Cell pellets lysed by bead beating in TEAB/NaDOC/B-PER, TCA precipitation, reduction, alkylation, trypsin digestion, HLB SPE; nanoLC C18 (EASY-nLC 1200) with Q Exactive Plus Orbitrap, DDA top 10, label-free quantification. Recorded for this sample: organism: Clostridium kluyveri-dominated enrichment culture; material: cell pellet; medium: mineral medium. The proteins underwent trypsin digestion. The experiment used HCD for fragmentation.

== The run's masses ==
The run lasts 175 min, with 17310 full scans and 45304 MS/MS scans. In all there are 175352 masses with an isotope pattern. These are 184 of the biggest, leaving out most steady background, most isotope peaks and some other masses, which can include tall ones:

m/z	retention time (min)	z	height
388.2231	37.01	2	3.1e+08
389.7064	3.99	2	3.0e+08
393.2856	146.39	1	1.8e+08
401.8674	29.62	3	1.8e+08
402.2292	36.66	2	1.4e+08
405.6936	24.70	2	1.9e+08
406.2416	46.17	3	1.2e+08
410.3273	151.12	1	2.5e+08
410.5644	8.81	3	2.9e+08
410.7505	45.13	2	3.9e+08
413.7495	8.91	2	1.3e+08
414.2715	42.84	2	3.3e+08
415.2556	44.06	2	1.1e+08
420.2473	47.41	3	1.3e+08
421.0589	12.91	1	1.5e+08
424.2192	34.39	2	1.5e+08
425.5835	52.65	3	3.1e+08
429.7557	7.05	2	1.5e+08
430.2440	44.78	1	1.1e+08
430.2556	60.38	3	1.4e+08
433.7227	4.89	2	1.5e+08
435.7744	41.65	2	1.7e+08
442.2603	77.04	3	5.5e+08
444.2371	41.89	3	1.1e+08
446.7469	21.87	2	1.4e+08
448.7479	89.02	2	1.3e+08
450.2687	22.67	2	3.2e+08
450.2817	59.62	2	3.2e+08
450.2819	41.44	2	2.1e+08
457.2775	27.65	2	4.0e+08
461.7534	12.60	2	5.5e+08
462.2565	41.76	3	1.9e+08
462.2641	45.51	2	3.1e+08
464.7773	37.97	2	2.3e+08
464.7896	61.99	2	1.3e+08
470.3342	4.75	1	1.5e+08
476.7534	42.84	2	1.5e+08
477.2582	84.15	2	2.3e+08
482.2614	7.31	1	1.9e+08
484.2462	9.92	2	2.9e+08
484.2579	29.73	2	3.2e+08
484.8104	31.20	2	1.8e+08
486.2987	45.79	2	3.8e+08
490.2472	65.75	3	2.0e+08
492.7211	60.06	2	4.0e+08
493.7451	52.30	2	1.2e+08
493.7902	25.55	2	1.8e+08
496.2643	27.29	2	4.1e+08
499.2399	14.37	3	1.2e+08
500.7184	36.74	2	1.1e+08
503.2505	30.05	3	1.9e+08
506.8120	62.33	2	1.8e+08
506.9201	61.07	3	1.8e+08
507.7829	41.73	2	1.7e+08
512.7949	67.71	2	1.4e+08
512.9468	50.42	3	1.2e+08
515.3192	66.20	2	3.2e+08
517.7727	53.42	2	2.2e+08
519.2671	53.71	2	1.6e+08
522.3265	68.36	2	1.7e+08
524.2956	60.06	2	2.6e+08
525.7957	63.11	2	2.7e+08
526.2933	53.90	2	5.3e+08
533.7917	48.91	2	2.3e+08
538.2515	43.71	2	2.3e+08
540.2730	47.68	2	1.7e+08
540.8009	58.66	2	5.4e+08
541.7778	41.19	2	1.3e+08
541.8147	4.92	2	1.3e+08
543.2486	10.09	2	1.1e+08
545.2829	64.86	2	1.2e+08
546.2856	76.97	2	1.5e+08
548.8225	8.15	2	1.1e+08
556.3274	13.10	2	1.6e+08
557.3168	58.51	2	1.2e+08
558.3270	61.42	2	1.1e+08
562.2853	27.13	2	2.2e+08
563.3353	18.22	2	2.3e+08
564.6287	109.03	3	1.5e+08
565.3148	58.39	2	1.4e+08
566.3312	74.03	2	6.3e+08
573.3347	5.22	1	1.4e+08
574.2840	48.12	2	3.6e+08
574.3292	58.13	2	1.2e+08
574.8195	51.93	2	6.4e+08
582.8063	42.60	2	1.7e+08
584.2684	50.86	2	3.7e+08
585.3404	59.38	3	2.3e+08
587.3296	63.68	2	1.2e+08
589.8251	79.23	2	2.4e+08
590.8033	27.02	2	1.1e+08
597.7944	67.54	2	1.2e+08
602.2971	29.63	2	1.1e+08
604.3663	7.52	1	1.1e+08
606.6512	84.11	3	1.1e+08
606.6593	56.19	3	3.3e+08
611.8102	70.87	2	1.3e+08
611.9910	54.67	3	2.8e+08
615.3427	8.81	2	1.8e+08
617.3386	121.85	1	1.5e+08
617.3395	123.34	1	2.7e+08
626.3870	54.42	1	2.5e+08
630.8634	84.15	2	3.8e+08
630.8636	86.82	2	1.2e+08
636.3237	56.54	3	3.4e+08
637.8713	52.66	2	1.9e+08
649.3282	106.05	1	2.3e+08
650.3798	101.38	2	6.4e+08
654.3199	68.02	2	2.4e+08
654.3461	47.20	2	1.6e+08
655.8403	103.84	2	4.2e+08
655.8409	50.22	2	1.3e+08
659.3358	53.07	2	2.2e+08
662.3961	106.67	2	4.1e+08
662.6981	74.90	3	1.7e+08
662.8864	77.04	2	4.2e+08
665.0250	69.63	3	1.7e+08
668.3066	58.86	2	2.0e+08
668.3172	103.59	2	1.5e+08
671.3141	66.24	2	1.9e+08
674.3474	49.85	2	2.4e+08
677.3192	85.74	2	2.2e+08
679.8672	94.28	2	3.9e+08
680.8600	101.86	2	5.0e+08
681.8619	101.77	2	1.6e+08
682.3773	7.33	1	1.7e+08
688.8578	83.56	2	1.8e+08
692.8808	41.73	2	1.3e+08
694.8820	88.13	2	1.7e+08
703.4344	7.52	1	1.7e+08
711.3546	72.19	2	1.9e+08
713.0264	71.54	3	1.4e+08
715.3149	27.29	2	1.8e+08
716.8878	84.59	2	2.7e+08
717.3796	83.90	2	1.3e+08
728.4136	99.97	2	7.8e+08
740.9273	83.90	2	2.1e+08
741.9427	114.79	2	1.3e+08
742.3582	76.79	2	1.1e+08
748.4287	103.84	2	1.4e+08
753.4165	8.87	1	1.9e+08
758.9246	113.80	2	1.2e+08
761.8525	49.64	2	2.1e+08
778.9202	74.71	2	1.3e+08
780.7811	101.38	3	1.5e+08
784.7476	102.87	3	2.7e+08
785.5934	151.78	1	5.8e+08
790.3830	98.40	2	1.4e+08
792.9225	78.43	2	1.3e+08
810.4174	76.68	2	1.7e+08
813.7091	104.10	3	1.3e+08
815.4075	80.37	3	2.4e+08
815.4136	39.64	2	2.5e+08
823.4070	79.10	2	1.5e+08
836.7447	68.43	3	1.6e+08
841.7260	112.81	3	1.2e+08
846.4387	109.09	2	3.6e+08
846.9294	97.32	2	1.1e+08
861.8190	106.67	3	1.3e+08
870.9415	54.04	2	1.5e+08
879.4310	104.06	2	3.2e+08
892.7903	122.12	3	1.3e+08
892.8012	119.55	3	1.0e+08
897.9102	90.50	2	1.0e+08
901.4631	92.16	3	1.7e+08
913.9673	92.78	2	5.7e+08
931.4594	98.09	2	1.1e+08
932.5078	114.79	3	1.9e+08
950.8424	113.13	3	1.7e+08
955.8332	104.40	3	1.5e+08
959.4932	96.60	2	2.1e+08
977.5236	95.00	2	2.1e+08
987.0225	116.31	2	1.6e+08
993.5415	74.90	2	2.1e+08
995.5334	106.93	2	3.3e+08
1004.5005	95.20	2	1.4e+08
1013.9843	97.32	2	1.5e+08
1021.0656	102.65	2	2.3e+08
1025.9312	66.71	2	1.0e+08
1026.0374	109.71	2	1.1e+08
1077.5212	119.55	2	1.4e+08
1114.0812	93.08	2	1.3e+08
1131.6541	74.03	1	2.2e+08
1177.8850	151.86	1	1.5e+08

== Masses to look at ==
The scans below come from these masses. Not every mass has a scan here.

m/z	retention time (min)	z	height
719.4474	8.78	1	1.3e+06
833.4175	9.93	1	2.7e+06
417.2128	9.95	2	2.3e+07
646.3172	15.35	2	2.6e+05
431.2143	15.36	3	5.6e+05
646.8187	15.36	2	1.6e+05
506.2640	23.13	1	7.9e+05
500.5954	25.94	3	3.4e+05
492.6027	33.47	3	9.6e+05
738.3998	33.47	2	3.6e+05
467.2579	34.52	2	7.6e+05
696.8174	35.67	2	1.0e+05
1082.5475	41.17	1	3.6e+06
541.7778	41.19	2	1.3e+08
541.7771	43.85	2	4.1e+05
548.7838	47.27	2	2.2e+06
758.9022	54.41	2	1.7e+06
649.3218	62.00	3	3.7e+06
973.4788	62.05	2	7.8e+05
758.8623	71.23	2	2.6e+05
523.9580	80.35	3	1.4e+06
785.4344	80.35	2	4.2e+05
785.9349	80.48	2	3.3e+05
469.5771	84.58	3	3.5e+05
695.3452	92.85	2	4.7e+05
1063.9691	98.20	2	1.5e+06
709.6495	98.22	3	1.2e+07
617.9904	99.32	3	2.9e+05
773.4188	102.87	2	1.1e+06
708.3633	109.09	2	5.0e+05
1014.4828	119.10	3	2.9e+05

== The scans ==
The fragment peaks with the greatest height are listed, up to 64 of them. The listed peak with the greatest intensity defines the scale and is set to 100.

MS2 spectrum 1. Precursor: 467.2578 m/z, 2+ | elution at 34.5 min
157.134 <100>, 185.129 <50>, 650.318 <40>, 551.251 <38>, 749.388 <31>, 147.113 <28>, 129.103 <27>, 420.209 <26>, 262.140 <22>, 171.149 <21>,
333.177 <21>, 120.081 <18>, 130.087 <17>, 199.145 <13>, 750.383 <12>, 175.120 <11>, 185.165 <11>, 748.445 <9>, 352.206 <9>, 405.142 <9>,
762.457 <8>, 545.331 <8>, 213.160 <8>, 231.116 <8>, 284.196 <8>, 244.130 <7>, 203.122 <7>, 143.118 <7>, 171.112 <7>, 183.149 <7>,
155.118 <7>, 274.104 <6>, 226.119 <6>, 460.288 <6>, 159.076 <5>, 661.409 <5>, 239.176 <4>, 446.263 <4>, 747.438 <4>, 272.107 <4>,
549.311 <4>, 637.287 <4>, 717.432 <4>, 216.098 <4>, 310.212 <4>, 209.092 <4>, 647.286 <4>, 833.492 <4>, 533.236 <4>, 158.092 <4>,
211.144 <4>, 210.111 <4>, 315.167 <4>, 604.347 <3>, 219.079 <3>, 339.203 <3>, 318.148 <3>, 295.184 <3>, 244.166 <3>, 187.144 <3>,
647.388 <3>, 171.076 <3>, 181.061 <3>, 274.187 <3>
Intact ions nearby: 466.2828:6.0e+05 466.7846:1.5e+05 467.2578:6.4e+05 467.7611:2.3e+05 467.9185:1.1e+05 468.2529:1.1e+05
Likeliest peptide: ALVVMSADK
Match confidence: very strong, 99%
Ion assignments: y(1) +K 147.113, y(2) +D 262.140, y(3) +A 333.177, y(4) +S 420.209, y(5) +M 551.251, y(6) +V 650.318, y(7) +V 749.388, b(2) +AL 185.129, b(3) +V 284.196, y(1)-H2O 129.103, y(1)-NH3 130.087, y(2)-H2O 244.130, y(3)-H2O 315.167, y(5)-H2O 533.236, a(2) 157.134, internal SA 159.076, internal VV-CO 171.149, internal LV-CO 185.165, internal VV 199.145, internal VM-CO 203.122, internal LV 213.160, internal MS 219.079, internal VM 231.116, internal SAD 274.104, internal VMS 318.148, internal MSAD 405.142

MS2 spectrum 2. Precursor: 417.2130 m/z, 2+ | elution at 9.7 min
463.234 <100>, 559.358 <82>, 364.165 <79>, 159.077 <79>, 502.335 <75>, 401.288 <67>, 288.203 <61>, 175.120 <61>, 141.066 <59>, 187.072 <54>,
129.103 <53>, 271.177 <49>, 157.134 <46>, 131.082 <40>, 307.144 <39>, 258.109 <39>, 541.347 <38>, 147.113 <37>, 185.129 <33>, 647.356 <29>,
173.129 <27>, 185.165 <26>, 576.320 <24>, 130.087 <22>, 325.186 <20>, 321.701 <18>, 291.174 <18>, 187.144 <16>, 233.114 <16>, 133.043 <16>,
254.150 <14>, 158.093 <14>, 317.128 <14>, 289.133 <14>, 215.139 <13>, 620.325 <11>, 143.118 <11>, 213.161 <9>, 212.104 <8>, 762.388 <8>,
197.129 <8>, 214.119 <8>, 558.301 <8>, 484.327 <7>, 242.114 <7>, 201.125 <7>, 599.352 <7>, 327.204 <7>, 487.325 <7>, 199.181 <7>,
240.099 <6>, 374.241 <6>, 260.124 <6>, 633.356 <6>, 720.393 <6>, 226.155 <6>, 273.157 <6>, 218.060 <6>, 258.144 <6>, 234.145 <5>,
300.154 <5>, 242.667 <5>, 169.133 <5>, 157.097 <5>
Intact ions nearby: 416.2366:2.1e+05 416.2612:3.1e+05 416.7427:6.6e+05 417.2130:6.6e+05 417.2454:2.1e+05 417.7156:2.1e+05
Likeliest peptide: ADAIVGC(cam)K
Match confidence: very strong, 99%
Ion assignments: y(1) +K 147.113, y(2) +C(cam) 307.144, y(3) +G 364.165, y(4) +V 463.234, y(5) +I 576.320, y(6) +A 647.356, y(7) +D 762.388, b(2) +AD 187.072, b(3) +A 258.109, y(1)-H2O 129.103, y(1)-NH3 130.087, y(2)-H2O 289.133, b(3)-H2O 240.099, a(2) 159.077, internal DAI 300.154, internal VGC(cam) 317.128, Imm-C(cam) 133.043

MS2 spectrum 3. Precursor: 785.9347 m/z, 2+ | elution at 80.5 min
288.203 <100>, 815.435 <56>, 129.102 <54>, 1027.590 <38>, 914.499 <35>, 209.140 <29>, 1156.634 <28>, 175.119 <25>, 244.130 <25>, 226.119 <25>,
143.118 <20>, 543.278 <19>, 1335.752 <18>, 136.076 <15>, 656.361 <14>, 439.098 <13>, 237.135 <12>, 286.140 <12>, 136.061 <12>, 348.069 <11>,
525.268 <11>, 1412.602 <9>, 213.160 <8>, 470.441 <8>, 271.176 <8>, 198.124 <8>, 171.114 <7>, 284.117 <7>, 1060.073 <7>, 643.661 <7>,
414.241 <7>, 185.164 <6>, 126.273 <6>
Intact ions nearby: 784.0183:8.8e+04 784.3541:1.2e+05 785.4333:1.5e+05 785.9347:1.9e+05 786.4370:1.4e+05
Likeliest peptide: GIDKELVGNVAADIR via the M+1 peak
Match confidence: very strong, 99%
Ion assignments: y(1) +R 175.119, y(2) +I 288.203, y(8) 815.435, y(9) +V 914.499, y(10) +L 1027.590, y(11) +E 1156.634, b(2) +GI 171.114, b(3) +D 286.140, b(5) +KE 543.278, b(6) +L 656.361, y(2)-NH3 271.176, b(5)-H2O 525.268, a(2) 143.118, internal LV-CO 185.164, internal LV 213.160, internal DK 244.130

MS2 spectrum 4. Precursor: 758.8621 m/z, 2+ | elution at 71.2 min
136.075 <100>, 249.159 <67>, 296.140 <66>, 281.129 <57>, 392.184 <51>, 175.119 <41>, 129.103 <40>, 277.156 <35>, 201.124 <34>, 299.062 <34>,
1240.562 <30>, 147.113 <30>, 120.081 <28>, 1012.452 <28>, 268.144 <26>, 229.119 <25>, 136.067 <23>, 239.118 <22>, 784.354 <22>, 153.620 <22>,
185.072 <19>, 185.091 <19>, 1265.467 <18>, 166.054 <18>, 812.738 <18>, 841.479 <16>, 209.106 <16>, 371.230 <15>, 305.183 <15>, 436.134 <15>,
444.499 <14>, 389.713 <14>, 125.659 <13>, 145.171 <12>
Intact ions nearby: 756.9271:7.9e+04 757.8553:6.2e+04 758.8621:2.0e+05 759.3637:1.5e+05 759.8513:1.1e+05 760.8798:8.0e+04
Likeliest peptide: YIDIEVYNSDGTK
Match confidence: strong, 90%
Ion assignments: y(1) +K 147.113, y(3) +GT 305.183, y(7) 784.354, y(9) +EV 1012.452, y(11) +DI 1240.562, b(2) +YI 277.156, b(3) +D 392.184, y(1)-H2O 129.103, a(2) 249.159, Imm-Y 136.075

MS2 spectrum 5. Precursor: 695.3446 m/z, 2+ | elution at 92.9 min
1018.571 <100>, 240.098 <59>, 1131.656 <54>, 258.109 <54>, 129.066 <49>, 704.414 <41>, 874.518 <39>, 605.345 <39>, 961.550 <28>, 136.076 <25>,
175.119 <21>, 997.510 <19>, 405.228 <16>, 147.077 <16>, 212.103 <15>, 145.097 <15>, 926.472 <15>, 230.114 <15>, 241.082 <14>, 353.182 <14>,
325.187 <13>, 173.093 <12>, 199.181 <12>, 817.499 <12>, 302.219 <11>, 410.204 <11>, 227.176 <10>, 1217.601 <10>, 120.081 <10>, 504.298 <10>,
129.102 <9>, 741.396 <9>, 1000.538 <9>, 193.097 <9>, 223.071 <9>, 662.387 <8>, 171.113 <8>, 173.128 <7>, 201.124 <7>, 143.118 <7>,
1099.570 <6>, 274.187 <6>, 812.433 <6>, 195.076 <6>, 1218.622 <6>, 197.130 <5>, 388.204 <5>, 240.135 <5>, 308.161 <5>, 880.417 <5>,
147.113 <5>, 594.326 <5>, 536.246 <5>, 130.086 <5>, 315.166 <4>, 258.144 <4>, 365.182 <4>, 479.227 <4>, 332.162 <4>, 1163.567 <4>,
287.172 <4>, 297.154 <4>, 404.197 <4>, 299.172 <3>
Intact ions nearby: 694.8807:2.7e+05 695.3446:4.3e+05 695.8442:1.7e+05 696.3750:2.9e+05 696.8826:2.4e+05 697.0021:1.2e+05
Likeliest peptide: TAGYANAFYE(me)IR
Match confidence: moderate, 80%
Ion assignments: y(1) +R 175.119, y(4) +YE(me)I 594.326, y(5) +F 741.396, y(6) +A 812.433, y(7) +N 926.472, y(8) +A 997.510, y(10) +GY 1217.601, b(2) +TA 173.093, b(3) +G 230.114, b(3)-H2O 212.103, a(2) 145.097, Imm-F 120.081, Imm-Y 136.076

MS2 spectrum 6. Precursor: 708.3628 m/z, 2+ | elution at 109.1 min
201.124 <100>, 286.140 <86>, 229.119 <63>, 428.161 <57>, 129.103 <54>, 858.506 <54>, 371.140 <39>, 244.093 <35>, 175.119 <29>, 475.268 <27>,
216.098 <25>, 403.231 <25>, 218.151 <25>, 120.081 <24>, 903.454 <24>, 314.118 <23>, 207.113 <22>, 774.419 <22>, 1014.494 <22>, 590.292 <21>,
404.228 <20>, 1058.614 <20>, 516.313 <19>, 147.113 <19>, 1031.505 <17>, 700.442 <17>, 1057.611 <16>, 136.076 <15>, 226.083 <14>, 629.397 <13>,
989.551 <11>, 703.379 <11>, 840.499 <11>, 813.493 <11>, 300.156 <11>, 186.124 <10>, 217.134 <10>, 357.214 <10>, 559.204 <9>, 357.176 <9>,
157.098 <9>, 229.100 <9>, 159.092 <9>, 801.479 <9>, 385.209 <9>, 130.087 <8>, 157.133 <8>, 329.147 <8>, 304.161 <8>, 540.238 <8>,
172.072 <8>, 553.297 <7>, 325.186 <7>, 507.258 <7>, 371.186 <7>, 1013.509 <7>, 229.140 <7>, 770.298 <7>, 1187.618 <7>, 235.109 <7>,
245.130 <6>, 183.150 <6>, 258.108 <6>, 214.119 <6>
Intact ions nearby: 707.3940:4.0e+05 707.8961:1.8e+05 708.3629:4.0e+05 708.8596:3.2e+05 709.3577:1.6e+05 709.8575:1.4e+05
Likeliest peptide: DLGVQEAIDAWAK
Match confidence: very strong, 99%
Ion assignments: y(1) +K 147.113, y(2) +A 218.151, y(3) +W 404.228, y(4) +A 475.268, y(5) +D 590.292, y(6) +I 703.379, y(7) +A 774.419, y(8) +E 903.454, y(9) +Q 1031.505, y(11) +GV 1187.618, b(2) +DL 229.119, b(3) +G 286.140, b(4) +V 385.209, y(1)-H2O 129.103, y(1)-NH3 130.087, y(9)-H2O 1013.509, y(9)-NH3 1014.494, y(9)-H2O^2 507.258, a(2) 201.124, a(4) 357.214, internal GV 157.098, internal QE 258.108, internal AID 300.156, internal QEA 329.147, internal VQE 357.176, Imm-W 159.092

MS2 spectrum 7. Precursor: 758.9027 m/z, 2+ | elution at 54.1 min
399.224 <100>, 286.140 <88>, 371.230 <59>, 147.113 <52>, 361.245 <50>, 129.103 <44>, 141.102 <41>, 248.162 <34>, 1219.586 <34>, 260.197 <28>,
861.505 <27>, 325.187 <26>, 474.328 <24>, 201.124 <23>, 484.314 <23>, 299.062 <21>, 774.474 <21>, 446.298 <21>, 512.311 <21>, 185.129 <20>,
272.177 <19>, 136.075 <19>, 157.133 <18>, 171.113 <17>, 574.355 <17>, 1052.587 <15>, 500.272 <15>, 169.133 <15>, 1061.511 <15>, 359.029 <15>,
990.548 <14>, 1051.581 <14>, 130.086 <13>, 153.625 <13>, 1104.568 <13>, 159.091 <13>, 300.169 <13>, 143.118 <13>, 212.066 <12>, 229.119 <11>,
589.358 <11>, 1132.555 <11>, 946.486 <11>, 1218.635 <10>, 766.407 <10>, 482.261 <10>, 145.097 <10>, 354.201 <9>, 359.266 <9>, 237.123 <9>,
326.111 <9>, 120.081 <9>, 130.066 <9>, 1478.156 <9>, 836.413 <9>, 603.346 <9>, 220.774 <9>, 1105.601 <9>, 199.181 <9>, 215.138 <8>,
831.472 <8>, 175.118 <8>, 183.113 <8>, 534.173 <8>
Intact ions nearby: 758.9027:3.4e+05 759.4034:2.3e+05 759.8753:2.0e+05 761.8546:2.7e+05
Likeliest peptide: LANNNESSIQSVIK
Match confidence: very strong, 99%
Ion assignments: y(1) +K 147.113, y(2) +I 260.197, y(3) +V 359.266, y(4) +S 446.298, y(5) +Q 574.355, y(7) +SI 774.474, y(8) +S 861.505, y(9) +E 990.548, y(11) +NN 1218.635, b(2) +LA 185.129, y(1)-H2O 129.103, y(1)-NH3 130.086, a(2) 157.133

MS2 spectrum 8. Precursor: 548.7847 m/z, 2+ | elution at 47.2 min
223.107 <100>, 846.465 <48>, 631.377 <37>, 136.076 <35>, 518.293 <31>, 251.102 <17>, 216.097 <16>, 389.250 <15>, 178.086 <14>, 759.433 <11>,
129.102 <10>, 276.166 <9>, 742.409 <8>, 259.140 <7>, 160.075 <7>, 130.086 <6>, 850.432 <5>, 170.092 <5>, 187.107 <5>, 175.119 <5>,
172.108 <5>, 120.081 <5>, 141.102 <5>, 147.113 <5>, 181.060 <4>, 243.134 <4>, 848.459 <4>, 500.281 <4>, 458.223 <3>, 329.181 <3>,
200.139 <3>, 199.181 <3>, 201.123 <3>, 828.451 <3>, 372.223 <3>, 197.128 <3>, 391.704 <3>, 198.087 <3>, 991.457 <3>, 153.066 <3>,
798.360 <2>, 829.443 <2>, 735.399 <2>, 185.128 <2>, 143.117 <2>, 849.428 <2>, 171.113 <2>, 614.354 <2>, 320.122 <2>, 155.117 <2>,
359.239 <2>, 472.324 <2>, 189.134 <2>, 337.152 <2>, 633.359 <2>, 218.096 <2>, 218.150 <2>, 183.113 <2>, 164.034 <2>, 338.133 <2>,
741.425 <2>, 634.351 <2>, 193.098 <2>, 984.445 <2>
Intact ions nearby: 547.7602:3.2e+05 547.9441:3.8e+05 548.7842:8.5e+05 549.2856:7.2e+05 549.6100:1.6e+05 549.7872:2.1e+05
Likeliest peptide: SYSQIEISR(me)
Match confidence: strong, 90%
Ion assignments: y(1) +R(me) 189.134, y(2) +S 276.166, y(3) +I 389.250, y(4) +E 518.293, y(5) +I 631.377, y(6) +Q 759.433, y(7) +S 846.465, b(2) +SY 251.102, b(3) +S 338.133, y(1)-NH3 172.108, y(2)-NH3 259.140, y(3)-NH3 372.223, y(4)-H2O 500.281, y(5)-NH3 614.354, y(6)-H2O 741.425, y(6)-NH3 742.409, y(7)-H2O 828.451, y(7)-NH3 829.443, b(3)-H2O 320.122, a(2) 223.107, internal IS-H2O 183.113, internal SQ-H2O 198.087, internal IS 201.123, internal SQ 216.097, internal IE 243.134, internal SQI 329.181, internal SQIE 458.223, Imm-Y 136.076

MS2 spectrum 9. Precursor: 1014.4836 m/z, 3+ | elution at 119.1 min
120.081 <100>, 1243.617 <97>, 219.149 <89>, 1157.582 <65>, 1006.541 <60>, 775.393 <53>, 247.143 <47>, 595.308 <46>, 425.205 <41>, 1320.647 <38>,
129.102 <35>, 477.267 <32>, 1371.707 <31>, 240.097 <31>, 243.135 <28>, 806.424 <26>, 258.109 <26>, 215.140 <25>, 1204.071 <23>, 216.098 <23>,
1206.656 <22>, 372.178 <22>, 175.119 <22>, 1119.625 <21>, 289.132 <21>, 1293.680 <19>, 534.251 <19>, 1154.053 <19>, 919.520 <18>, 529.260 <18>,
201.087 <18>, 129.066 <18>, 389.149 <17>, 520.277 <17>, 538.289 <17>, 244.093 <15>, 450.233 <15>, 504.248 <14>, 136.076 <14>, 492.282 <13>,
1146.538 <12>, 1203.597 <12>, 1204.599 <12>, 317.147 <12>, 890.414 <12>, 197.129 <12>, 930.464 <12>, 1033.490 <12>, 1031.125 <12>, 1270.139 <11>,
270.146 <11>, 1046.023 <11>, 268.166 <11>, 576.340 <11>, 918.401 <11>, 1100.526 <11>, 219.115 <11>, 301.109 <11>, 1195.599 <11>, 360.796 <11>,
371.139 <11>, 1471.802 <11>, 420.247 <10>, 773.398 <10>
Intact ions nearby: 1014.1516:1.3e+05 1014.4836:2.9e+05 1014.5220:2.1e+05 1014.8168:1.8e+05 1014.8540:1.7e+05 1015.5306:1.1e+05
Likeliest peptide: FVEQMVSEFTENEVKPIAAEIDETER via the M+1 peak
Match confidence: strong, 90%
Ion assignments: y(1) +R 175.119, y(4) +ETE 534.251, y(9) 1033.490, y(11) +PI 1243.617, y(12) +K 1371.707, y(18)^2 1046.023, y(20)^2 +SE 1154.053, y(21)^2 +V 1203.597, b(2) +FV 247.143, b(4) +EQ 504.248, b(15)-H2O^2 890.414, a(2) 219.149, internal EQM-H2O 371.139, internal EQM 389.149, Imm-F 120.081

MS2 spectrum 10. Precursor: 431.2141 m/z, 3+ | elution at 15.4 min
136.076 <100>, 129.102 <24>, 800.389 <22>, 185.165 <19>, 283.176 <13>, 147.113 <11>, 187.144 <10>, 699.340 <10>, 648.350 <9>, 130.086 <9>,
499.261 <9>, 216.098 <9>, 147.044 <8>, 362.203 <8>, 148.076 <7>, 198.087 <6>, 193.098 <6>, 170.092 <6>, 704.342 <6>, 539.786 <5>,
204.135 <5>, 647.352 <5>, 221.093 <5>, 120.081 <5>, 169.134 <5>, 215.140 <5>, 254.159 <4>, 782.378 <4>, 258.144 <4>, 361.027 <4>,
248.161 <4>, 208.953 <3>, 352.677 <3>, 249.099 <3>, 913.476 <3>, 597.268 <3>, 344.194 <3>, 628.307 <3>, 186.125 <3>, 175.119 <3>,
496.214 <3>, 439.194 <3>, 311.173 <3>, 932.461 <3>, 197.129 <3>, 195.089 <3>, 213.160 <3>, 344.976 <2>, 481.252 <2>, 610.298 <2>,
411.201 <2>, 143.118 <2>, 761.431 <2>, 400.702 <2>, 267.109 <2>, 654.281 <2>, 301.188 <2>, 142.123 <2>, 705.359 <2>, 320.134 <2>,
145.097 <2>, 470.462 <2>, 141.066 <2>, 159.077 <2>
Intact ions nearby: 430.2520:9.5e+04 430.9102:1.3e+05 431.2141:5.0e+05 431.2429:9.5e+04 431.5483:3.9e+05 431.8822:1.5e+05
Likeliest peptide: YGGTITAEHGTGK
Match confidence: very strong, 99%
Ion assignments: y(1) +K 147.113, y(2) +G 204.135, y(4) +GT 362.203, y(5) +H 499.261, y(6) +E 628.307, y(7) +A 699.340, y(8) +T 800.389, y(8)^2 400.702, y(9) +I 913.476, b(2) +YG 221.093, y(1)-H2O 129.102, y(1)-NH3 130.086, y(2)-H2O 186.125, y(4)-H2O 344.194, y(5)-H2O 481.252, y(6)-H2O 610.298, y(8)-H2O 782.378, a(2) 193.098, internal GT-H2O 141.066, internal GT 159.077, internal TI-CO 187.144, internal HG 195.089, internal TI-H2O 197.129, internal GGT-H2O 198.087, internal TI 215.140, internal GGT 216.098, internal EH-H2O 249.099, internal EH 267.109, internal TAEH 439.194, Imm-Y 136.076

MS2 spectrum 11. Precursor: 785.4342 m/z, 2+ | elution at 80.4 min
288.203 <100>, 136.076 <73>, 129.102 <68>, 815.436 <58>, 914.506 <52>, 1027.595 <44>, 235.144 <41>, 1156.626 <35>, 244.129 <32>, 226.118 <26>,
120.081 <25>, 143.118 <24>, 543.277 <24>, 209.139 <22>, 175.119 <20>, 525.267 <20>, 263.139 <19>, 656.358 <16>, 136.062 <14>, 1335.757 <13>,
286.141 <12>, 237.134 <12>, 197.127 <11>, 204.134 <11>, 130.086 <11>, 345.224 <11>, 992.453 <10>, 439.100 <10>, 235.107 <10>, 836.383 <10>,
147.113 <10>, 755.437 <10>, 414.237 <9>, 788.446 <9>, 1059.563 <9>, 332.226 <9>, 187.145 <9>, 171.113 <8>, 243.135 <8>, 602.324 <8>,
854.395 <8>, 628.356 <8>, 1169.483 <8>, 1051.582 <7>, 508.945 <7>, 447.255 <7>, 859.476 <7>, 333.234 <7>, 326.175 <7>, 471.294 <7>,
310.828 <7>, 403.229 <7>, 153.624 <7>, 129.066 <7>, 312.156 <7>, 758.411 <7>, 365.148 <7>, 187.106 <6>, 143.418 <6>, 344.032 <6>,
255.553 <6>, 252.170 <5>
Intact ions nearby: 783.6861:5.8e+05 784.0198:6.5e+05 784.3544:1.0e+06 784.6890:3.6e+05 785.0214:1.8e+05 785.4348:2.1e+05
Likeliest peptide: GIDKELVGNVAADIR
Match confidence: very strong, 99%
Ion assignments: y(1) +R 175.119, y(2) +I 288.203, y(3) +D 403.229, y(7) 758.411, y(8) +G 815.436, y(9) +V 914.506, y(10) +L 1027.595, y(11) +E 1156.626, b(2) +GI 171.113, b(3) +D 286.141, b(4) +K 414.237, b(5) +E 543.277, b(6) +L 656.358, b(7) +V 755.437, b(5)-H2O 525.267, a(2) 143.118, internal EL 243.135, internal DK 244.129

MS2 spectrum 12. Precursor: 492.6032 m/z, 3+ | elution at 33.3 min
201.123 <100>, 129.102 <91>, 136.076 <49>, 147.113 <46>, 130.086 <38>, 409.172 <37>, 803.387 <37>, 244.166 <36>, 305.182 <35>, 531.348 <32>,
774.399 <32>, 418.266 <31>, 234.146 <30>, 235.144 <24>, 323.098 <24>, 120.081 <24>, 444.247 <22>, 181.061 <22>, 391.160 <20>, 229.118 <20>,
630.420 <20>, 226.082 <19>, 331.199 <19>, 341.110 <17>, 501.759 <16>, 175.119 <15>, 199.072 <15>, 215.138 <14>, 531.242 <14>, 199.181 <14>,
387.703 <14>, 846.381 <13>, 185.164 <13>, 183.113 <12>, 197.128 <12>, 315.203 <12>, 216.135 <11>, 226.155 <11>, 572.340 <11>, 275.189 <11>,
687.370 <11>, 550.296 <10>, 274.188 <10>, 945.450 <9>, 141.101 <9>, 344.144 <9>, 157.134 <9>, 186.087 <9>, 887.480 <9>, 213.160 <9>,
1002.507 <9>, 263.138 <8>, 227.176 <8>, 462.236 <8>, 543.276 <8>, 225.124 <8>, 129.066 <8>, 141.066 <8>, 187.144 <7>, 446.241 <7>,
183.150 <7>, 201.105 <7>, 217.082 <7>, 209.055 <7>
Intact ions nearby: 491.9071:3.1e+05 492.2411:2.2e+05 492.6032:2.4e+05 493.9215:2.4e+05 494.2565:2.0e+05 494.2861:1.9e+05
Likeliest peptide: KVGEESSEVIIASK
Match confidence: very strong, 99%
Ion assignments: y(1) +K 147.113, y(2) +S 234.146, y(3) +A 305.182, y(4) +I 418.266, y(5) +I 531.348, y(6) +V 630.420, b(5) 543.276, b(8) +SSE 846.381, b(9) +V 945.450, y(1)-H2O 129.102, y(1)-NH3 130.086, y(2)-H2O 216.135, y(4)-NH3^2 201.123, b(5)-H2O^2 263.138
Apparently also in the isolation window: ENDIDLSDKEAPK (3+, m/z 491.91): y(2) 244.166, y(3) 315.203, y(4) 444.247, y(5) 572.340, y(6) 687.370, y(7) 774.399, y(8) 887.480, y(9) 1002.507

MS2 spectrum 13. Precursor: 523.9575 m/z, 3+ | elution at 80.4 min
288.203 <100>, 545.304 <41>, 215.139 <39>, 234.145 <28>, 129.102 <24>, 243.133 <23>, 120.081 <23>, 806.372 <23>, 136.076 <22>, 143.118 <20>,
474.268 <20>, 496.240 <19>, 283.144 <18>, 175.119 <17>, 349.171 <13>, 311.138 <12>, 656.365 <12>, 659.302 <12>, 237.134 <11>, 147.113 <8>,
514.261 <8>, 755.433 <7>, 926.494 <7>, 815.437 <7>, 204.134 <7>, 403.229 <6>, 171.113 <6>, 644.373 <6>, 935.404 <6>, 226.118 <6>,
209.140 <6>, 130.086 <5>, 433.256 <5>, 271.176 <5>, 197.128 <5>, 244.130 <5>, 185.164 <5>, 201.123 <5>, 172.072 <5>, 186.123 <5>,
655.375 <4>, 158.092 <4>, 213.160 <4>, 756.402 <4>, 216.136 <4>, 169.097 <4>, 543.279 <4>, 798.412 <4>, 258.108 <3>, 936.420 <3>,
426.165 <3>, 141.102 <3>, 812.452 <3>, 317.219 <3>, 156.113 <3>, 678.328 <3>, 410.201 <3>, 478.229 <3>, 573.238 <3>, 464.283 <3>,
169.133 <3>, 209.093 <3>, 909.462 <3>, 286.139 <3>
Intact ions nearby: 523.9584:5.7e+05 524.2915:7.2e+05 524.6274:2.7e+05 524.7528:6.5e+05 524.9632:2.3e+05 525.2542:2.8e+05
Same neutral mass as scan 11, in a different charge state and at about the same time. Shared peaks include that scan's b(3), b(5), b(6), b(7), y(1), y(2), y(3) and y(8).
Likeliest peptide: GIDKELVGNVAADIR
Match confidence: very strong, 99%
Ion assignments: y(1) +R 175.119, y(2) +I 288.203, y(3) +D 403.229, y(4) +A 474.268, y(5) +A 545.304, y(6) +V 644.373, y(8) +GN 815.437, b(2) +GI 171.113, b(3) +D 286.139, b(5) +KE 543.279, b(6) +L 656.365, b(7) +V 755.433, b(8) +G 812.452, b(9) +N 926.494, y(1)-NH3 158.092, y(2)-NH3 271.176, y(8)-NH3 798.412, b(9)-NH3 909.462, a(2) 143.118, internal GN 172.072, internal LV-CO 185.164, internal LV 213.160, internal DK-CO 216.136, internal DK 244.130, internal AAD 258.108
Apparently also in the isolation window: LEFYFDSK (2+, m/z 524.75): y(1) 147.113, y(2) 234.145, b(2) 243.133, y(3) 349.171, y(4) 496.240, y(5) 659.302, y(6) 806.372

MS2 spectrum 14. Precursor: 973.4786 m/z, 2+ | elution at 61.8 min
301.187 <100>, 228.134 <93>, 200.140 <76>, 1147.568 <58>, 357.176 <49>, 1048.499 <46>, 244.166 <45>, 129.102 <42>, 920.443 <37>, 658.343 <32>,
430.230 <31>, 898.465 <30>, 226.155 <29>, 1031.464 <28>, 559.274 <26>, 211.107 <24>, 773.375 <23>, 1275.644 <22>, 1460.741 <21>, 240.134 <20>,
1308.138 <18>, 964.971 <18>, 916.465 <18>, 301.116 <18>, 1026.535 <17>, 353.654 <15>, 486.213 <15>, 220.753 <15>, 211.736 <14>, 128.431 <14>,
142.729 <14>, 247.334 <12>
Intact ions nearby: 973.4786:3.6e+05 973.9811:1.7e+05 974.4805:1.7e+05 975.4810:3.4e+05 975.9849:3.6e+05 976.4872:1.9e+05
Likeliest peptide: NLEEGQKVQFDVEEGPK
Match confidence: very strong, 99%
Ion assignments: y(2) +PK 244.166, y(3) +G 301.187, y(4) +E 430.230, y(5) +E 559.274, y(6) +V 658.343, y(7) +D 773.375, y(8) +F 920.443, y(9) +Q 1048.499, y(10) +V 1147.568, y(11) +K 1275.644, y(13) +GQ 1460.741, y(16)^2 +LEE 916.465, b(2) +NL 228.134, b(3) +E 357.176, b(4) +E 486.213, b(8) 898.465, b(9) +Q 1026.535, y(1)-H2O 129.102, y(2)-H2O 226.155, y(9)-NH3 1031.464, b(2)-NH3 211.107, a(2) 200.140, prec-NH3^2 964.971

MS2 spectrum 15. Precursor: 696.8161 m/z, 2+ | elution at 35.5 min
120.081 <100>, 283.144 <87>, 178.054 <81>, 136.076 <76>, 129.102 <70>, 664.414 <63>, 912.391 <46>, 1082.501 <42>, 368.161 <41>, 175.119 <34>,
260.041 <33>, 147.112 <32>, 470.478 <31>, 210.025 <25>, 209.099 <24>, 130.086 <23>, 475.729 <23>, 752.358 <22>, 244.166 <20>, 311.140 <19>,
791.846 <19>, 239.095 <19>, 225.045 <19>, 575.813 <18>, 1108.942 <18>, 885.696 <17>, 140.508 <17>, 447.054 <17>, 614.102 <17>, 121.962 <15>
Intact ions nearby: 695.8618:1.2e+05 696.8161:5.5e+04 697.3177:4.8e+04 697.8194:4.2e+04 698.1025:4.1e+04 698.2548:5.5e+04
Likeliest peptide: FYGIC(cam)SEC(cam)TKK
Match confidence: strong, 90%
Ion assignments: y(1) +K 147.112, y(6) 752.358, y(7) +C(cam) 912.391, y(9) +GI 1082.501, b(2) +FY 311.140, b(3) +G 368.161, y(1)-H2O 129.102, y(1)-NH3 130.086, a(2) 283.144, Imm-F 120.081, Imm-Y 136.076

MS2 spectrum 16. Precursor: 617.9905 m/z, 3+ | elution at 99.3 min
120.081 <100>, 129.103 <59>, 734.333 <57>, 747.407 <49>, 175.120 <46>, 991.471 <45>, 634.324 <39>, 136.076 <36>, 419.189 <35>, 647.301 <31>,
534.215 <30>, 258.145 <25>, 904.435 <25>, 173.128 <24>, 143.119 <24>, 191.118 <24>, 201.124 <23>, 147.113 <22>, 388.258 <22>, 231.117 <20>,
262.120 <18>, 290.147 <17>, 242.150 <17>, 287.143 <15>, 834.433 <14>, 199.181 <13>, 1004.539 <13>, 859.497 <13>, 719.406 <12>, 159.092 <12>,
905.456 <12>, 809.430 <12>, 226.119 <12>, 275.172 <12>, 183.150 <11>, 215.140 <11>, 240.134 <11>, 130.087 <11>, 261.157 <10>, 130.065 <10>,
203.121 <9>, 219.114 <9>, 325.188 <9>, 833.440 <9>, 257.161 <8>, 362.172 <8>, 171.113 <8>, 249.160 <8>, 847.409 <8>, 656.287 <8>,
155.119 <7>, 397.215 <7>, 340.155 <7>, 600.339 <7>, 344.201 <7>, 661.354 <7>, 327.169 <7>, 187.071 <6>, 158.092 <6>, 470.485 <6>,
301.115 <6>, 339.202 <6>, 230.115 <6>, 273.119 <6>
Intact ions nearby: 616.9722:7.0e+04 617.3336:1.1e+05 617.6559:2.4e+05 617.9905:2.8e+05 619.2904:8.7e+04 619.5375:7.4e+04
Likeliest peptide: SGKFDVIISGLSIDEDR via the M+1 peak
Match confidence: very strong, 99%
Ion assignments: y(1) +R 175.120, y(2) +D 290.147, y(3) +E 419.189, y(4) +D 534.215, y(5) +I 647.301, y(6) +S 734.333, y(7) +L 847.409, y(8) +G 904.435, y(9) +S 991.471, b(6) 634.324, b(7) +I 747.407, b(10) +ISG 1004.539, y(1)-NH3 158.092, y(2)-NH3 273.119, a(7) 719.406, internal GL-CO 143.119, internal GL 171.113, internal IS-CO 173.128, internal IS 201.124, internal ISG-H2O 240.134, internal ISG 258.145, internal FDV 362.172, Imm-F 120.081

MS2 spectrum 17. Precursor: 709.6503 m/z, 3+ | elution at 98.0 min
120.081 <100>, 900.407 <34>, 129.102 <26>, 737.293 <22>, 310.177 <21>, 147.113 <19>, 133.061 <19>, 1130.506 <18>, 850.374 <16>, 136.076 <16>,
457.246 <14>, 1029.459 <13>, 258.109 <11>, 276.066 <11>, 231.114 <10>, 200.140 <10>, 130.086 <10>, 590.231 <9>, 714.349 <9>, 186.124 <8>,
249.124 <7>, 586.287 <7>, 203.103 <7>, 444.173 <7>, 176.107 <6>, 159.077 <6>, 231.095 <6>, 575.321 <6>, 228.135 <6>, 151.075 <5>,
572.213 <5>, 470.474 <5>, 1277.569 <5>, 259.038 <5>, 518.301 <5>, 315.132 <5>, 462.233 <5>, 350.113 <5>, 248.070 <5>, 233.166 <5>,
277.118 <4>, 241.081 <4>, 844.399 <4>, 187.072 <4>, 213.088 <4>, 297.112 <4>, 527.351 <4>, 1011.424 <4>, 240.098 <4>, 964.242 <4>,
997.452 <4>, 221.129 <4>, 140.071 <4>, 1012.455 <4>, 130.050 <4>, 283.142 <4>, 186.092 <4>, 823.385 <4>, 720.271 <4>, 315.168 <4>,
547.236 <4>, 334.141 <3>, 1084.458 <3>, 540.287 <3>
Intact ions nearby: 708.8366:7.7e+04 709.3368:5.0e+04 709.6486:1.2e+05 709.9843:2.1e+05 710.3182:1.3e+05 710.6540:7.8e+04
Likeliest peptide: DC(cam)GKEFIFTEGEQEFYK
Match confidence: very strong, 99%
Ion assignments: y(1) +K 147.113, y(2) +Y 310.177, y(3) +F 457.246, y(4) +E 586.287, y(5) +Q 714.349, y(7) +GE 900.407, y(8) +E 1029.459, y(9) +T 1130.506, y(10) +F 1277.569, b(2) +DC(cam) 276.066, b(4)^2 +GK 231.095, b(5) +E 590.231, b(6) +F 737.293, b(7) +I 850.374, b(8) +F 997.452, y(1)-H2O 129.102, y(1)-NH3 130.086, b(5)-H2O 572.213, b(6)-NH3 720.271, a(2) 248.070, internal EG-CO 159.077, internal GK 186.124, internal EG 187.072, internal FT-CO 221.129, internal FT-H2O 231.114, internal EQ-H2O 240.098, internal FT 249.124, internal EQ 258.109, internal EF 277.118, internal GEQ 315.132, internal GKE 315.168, internal EGEQ 444.173, internal GKEF 462.233, internal KEFI 518.301, Imm-F 120.081, Imm-Y 136.076

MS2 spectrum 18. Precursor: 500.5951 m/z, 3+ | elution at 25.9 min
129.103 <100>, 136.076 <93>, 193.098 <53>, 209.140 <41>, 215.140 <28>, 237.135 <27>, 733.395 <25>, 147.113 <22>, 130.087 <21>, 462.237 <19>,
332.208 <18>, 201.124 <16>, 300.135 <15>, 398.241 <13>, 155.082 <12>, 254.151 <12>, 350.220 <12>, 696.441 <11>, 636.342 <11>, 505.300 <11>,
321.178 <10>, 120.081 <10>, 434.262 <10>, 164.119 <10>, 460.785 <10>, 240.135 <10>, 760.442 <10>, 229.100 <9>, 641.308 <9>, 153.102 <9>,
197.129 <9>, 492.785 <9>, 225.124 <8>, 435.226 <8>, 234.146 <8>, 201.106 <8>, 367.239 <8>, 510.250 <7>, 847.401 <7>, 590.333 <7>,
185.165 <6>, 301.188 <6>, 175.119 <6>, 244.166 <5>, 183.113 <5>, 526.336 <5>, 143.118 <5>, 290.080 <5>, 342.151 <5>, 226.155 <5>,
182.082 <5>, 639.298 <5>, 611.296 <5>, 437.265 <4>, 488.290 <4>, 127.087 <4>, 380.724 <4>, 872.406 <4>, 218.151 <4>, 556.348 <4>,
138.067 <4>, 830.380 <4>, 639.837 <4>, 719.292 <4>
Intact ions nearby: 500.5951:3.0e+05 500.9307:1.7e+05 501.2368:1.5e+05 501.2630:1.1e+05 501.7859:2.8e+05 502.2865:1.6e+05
Likeliest peptide: HVIC(cam)EKPMALSSK
Match confidence: very strong, 99%
Ion assignments: y(1) +K 147.113, y(2) +S 234.146, y(3) +S 321.178, y(4) +L 434.262, y(5) +A 505.300, y(6) +M 636.342, y(7) +P 733.395, b(2) +HV 237.135, b(3) +I 350.220, b(4) +C(cam) 510.250, b(5) +E 639.298, y(1)-H2O 129.103, y(1)-NH3 130.087, b(3)-H2O 332.208, a(2) 209.140, a(5) 611.296

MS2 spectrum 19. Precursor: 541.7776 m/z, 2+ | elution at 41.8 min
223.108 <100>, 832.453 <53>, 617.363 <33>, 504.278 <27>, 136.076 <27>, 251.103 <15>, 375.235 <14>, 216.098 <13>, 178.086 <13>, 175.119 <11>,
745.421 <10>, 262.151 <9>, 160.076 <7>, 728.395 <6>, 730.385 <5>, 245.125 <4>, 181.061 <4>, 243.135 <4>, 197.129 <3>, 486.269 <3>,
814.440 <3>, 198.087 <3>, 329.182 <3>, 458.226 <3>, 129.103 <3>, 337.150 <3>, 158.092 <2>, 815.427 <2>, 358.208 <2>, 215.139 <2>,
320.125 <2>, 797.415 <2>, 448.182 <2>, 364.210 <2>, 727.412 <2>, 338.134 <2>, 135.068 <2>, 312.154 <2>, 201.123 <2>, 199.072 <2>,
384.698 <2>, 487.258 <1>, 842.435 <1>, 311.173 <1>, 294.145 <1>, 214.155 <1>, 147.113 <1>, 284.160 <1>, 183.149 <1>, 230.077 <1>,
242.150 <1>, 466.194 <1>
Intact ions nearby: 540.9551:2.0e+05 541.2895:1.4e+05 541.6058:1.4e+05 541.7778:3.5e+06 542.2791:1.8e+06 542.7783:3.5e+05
Compared with scan 8, this peptide measures about 14.01 Da lighter. The peaks in common include scan 8's b(2) and b(3). Shifted by that mass: scan 8's y(1) to 175.119, y(2) to 262.151, y(3) to 375.235, y(4) to 504.278, y(5) to 617.363.
Likeliest peptide: SYSQIEISR
Match confidence: very strong, 99%
Ion assignments: y(1) +R 175.119, y(2) +S 262.151, y(3) +I 375.235, y(4) +E 504.278, y(5) +I 617.363, y(6) +Q 745.421, y(7) +S 832.453, b(2) +SY 251.103, b(3) +S 338.134, b(4) +Q 466.194, y(1)-NH3 158.092, y(2)-NH3 245.125, y(3)-NH3 358.208, y(4)-H2O 486.269, y(6)-H2O 727.412, y(6)-NH3 728.395, y(6)-H2O^2 364.210, y(7)-H2O 814.440, y(7)-NH3 815.427, b(3)-H2O 320.125, b(4)-H2O 448.182, a(2) 223.108, internal SQ-H2O 198.087, internal IS 201.123, internal QI-CO 214.155, internal IE-CO 215.139, internal SQ 216.098, internal QI 242.150, internal IE 243.135, internal SQI-H2O 311.173, internal SQI 329.182, internal SQIE 458.226, Imm-Y 136.076

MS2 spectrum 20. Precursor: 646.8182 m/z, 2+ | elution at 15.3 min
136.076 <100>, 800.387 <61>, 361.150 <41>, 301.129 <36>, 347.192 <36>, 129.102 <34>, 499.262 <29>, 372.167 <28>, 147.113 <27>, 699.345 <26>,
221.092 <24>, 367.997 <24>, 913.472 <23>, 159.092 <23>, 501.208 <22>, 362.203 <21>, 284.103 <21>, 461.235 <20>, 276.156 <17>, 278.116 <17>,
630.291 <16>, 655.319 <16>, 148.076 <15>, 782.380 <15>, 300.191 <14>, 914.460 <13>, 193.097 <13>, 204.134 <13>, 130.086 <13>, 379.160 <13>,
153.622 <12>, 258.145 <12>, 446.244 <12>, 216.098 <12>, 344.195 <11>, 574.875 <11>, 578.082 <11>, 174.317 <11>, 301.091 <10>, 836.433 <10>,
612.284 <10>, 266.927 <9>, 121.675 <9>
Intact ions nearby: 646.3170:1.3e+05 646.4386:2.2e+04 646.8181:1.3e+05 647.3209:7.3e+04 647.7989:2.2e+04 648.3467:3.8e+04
Likeliest peptide: YGGTITAEHGTGK via the M+1 peak
Match confidence: very strong, 99%
Ion assignments: y(1) +K 147.113, y(2) +G 204.134, y(4) +GT 362.203, y(5) +H 499.262, y(7) +AE 699.345, y(8) +T 800.387, y(9) +I 913.472, b(2) +YG 221.092, b(3) +G 278.116, b(4) +T 379.160, y(1)-H2O 129.102, y(1)-NH3 130.086, y(4)-H2O 344.195, y(8)-H2O 782.380, b(4)-H2O 361.150, a(2) 193.097, internal GGT 216.098, Imm-Y 136.076

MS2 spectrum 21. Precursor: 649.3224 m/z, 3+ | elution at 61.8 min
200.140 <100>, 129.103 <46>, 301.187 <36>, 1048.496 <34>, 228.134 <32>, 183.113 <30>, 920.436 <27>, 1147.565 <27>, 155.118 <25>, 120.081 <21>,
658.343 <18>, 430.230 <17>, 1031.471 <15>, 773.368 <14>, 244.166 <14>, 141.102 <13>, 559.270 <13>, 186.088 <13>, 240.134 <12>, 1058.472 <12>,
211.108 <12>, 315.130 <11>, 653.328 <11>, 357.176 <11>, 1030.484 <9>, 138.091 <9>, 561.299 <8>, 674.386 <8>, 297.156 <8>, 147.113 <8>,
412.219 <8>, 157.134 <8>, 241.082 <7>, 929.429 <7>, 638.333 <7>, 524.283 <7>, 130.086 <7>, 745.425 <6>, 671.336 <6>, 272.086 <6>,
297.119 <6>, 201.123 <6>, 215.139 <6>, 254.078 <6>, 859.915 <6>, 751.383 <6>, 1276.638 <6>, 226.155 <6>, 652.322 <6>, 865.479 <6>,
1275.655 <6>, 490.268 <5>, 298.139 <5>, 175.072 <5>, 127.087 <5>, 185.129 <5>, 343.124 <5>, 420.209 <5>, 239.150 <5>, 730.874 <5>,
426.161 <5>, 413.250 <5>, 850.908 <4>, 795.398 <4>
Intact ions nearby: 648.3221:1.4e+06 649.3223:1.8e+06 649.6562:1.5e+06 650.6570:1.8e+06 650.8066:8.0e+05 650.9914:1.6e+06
The same neutral mass as scan 14, at another charge and at about the same time. The peaks in common include that scan's y(4), y(5), y(6), y(7), y(8), y(9), y(10) and y(11).
Likeliest peptide: NLEEGQKVQFDVEEGPK
Match confidence: very strong, 99%
Ion assignments: y(1) +K 147.113, y(2) +P 244.166, y(3) +G 301.187, y(4) +E 430.230, y(5) +E 559.270, y(6) +V 658.343, y(7) +D 773.368, y(8) +F 920.436, y(9) +Q 1048.496, y(10) +V 1147.565, y(11) +K 1275.655, y(11)^2 638.333, y(13)^2 +GQ 730.874, y(14)^2 +E 795.398, y(15)^2 +E 859.915, b(2) +NL 228.134, b(3) +E 357.176, y(1)-H2O 129.103, y(1)-NH3 130.086, y(2)-H2O 226.155, y(4)-H2O 412.219, y(9)-H2O 1030.484, y(9)-NH3 1031.471, y(15)-H2O^2 850.908, b(2)-NH3 211.108, a(2) 200.140, internal GQ 186.088, internal EGQ-H2O 297.119, internal EGQ 315.130, internal GQKV 413.250, Imm-F 120.081

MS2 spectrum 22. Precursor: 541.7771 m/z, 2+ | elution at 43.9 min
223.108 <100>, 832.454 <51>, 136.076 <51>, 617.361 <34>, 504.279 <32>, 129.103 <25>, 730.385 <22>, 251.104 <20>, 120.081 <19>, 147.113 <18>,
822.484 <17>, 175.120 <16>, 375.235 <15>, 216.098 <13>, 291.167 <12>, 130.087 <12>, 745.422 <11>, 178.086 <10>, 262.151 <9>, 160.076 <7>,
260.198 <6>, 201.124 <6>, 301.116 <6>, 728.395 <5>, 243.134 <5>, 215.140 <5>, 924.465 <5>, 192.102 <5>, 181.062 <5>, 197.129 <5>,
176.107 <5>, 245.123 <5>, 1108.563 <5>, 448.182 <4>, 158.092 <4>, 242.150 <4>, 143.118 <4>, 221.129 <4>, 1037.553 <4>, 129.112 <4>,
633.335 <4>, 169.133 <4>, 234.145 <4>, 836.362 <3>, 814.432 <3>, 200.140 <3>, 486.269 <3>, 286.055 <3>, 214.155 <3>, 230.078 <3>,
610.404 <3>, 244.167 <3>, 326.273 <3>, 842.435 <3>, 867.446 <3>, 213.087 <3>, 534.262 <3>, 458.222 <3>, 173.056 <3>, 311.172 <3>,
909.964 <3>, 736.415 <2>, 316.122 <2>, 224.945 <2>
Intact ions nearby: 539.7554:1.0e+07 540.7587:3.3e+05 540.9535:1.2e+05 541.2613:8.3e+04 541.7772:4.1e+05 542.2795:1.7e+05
The same precursor as scan 19, but 2 min later. Shared peaks include scan 19's b(2), y(1), y(2), y(3), y(4), y(5), y(6) and y(7).
Likeliest peptide: SYSQIEISR
Match confidence: very strong, 99%
Ion assignments: y(1) +R 175.120, y(2) +S 262.151, y(3) +I 375.235, y(4) +E 504.279, y(5) +I 617.361, y(6) +Q 745.422, y(7) +S 832.454, b(2) +SY 251.104, y(1)-NH3 158.092, y(2)-NH3 245.123, y(4)-H2O 486.269, y(6)-NH3 728.395, b(4)-H2O 448.182, a(2) 223.108, internal IS 201.124, internal QI-CO 214.155, internal IE-CO 215.140, internal SQ 216.098, internal QI 242.150, internal IE 243.134, internal SQIE 458.222, Imm-Y 136.076

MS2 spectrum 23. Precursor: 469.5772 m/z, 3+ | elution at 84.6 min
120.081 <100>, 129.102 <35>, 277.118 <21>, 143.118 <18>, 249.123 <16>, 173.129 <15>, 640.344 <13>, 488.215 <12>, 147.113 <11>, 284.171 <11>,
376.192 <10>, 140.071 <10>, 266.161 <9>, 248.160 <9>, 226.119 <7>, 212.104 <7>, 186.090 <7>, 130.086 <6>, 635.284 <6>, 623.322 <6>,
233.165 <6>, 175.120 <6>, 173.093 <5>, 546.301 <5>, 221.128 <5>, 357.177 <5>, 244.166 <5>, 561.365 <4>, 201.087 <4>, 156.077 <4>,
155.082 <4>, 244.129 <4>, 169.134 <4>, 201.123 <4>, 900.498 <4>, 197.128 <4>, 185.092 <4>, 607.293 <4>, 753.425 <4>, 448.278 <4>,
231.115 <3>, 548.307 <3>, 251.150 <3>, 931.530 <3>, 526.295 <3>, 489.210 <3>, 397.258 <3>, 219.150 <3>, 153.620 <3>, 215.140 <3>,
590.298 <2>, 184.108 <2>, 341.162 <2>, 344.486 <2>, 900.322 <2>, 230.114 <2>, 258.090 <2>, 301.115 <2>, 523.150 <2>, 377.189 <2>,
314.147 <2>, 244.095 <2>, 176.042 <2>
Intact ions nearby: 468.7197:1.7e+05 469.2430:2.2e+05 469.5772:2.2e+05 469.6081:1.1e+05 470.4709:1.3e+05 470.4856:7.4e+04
Likeliest peptide: QTFEFLNELHK via the M+1 peak
Match confidence: very strong, 99%
Ion assignments: y(1) +K 147.113, y(2) +H 284.171, y(3) +L 397.258, y(4) +E 526.295, y(5) +N 640.344, y(6) +L 753.425, y(7) +F 900.498, b(2) +QT 230.114, y(1)-H2O 129.102, y(1)-NH3 130.086, y(2)-H2O 266.161, y(5)-NH3 623.322, b(2)-H2O 212.104, b(4)-H2O 488.215, b(5)-H2O 635.284, internal LNE 357.177, Imm-F 120.081

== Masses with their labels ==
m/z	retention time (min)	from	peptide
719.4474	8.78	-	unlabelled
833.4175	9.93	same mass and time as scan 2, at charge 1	ADAIVGC(cam)K
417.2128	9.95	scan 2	ADAIVGC(cam)K
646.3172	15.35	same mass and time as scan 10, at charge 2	YGGTITAEHGTGK
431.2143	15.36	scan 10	YGGTITAEHGTGK
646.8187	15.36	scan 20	YGGTITAEHGTGK via the M+1 peak
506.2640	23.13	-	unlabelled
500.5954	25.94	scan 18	HVIC(cam)EKPMALSSK
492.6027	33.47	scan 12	KVGEESSEVIIASK
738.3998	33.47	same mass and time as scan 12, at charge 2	KVGEESSEVIIASK
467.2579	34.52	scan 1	ALVVMSADK
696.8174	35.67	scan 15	FYGIC(cam)SEC(cam)TKK
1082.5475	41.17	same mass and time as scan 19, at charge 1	SYSQIEISR
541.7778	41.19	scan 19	SYSQIEISR
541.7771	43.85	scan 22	SYSQIEISR
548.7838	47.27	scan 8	SYSQIEISR(me)
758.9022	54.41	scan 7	LANNNESSIQSVIK
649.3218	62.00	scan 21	NLEEGQKVQFDVEEGPK
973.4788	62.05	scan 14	NLEEGQKVQFDVEEGPK
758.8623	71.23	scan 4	YIDIEVYNSDGTK
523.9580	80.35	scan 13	GIDKELVGNVAADIR
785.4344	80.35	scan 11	GIDKELVGNVAADIR
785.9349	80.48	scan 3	GIDKELVGNVAADIR via the M+1 peak
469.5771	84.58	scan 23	QTFEFLNELHK via the M+1 peak
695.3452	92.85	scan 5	TAGYANAFYE(me)IR (uncertain)
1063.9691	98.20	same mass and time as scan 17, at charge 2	DC(cam)GKEFIFTEGEQEFYK
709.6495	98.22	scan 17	DC(cam)GKEFIFTEGEQEFYK
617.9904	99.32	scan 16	SGKFDVIISGLSIDEDR via the M+1 peak
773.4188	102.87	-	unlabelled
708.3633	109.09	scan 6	DLGVQEAIDAWAK
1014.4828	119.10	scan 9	FVEQMVSEFTENEVKPIAAEIDETER via the M+1 peak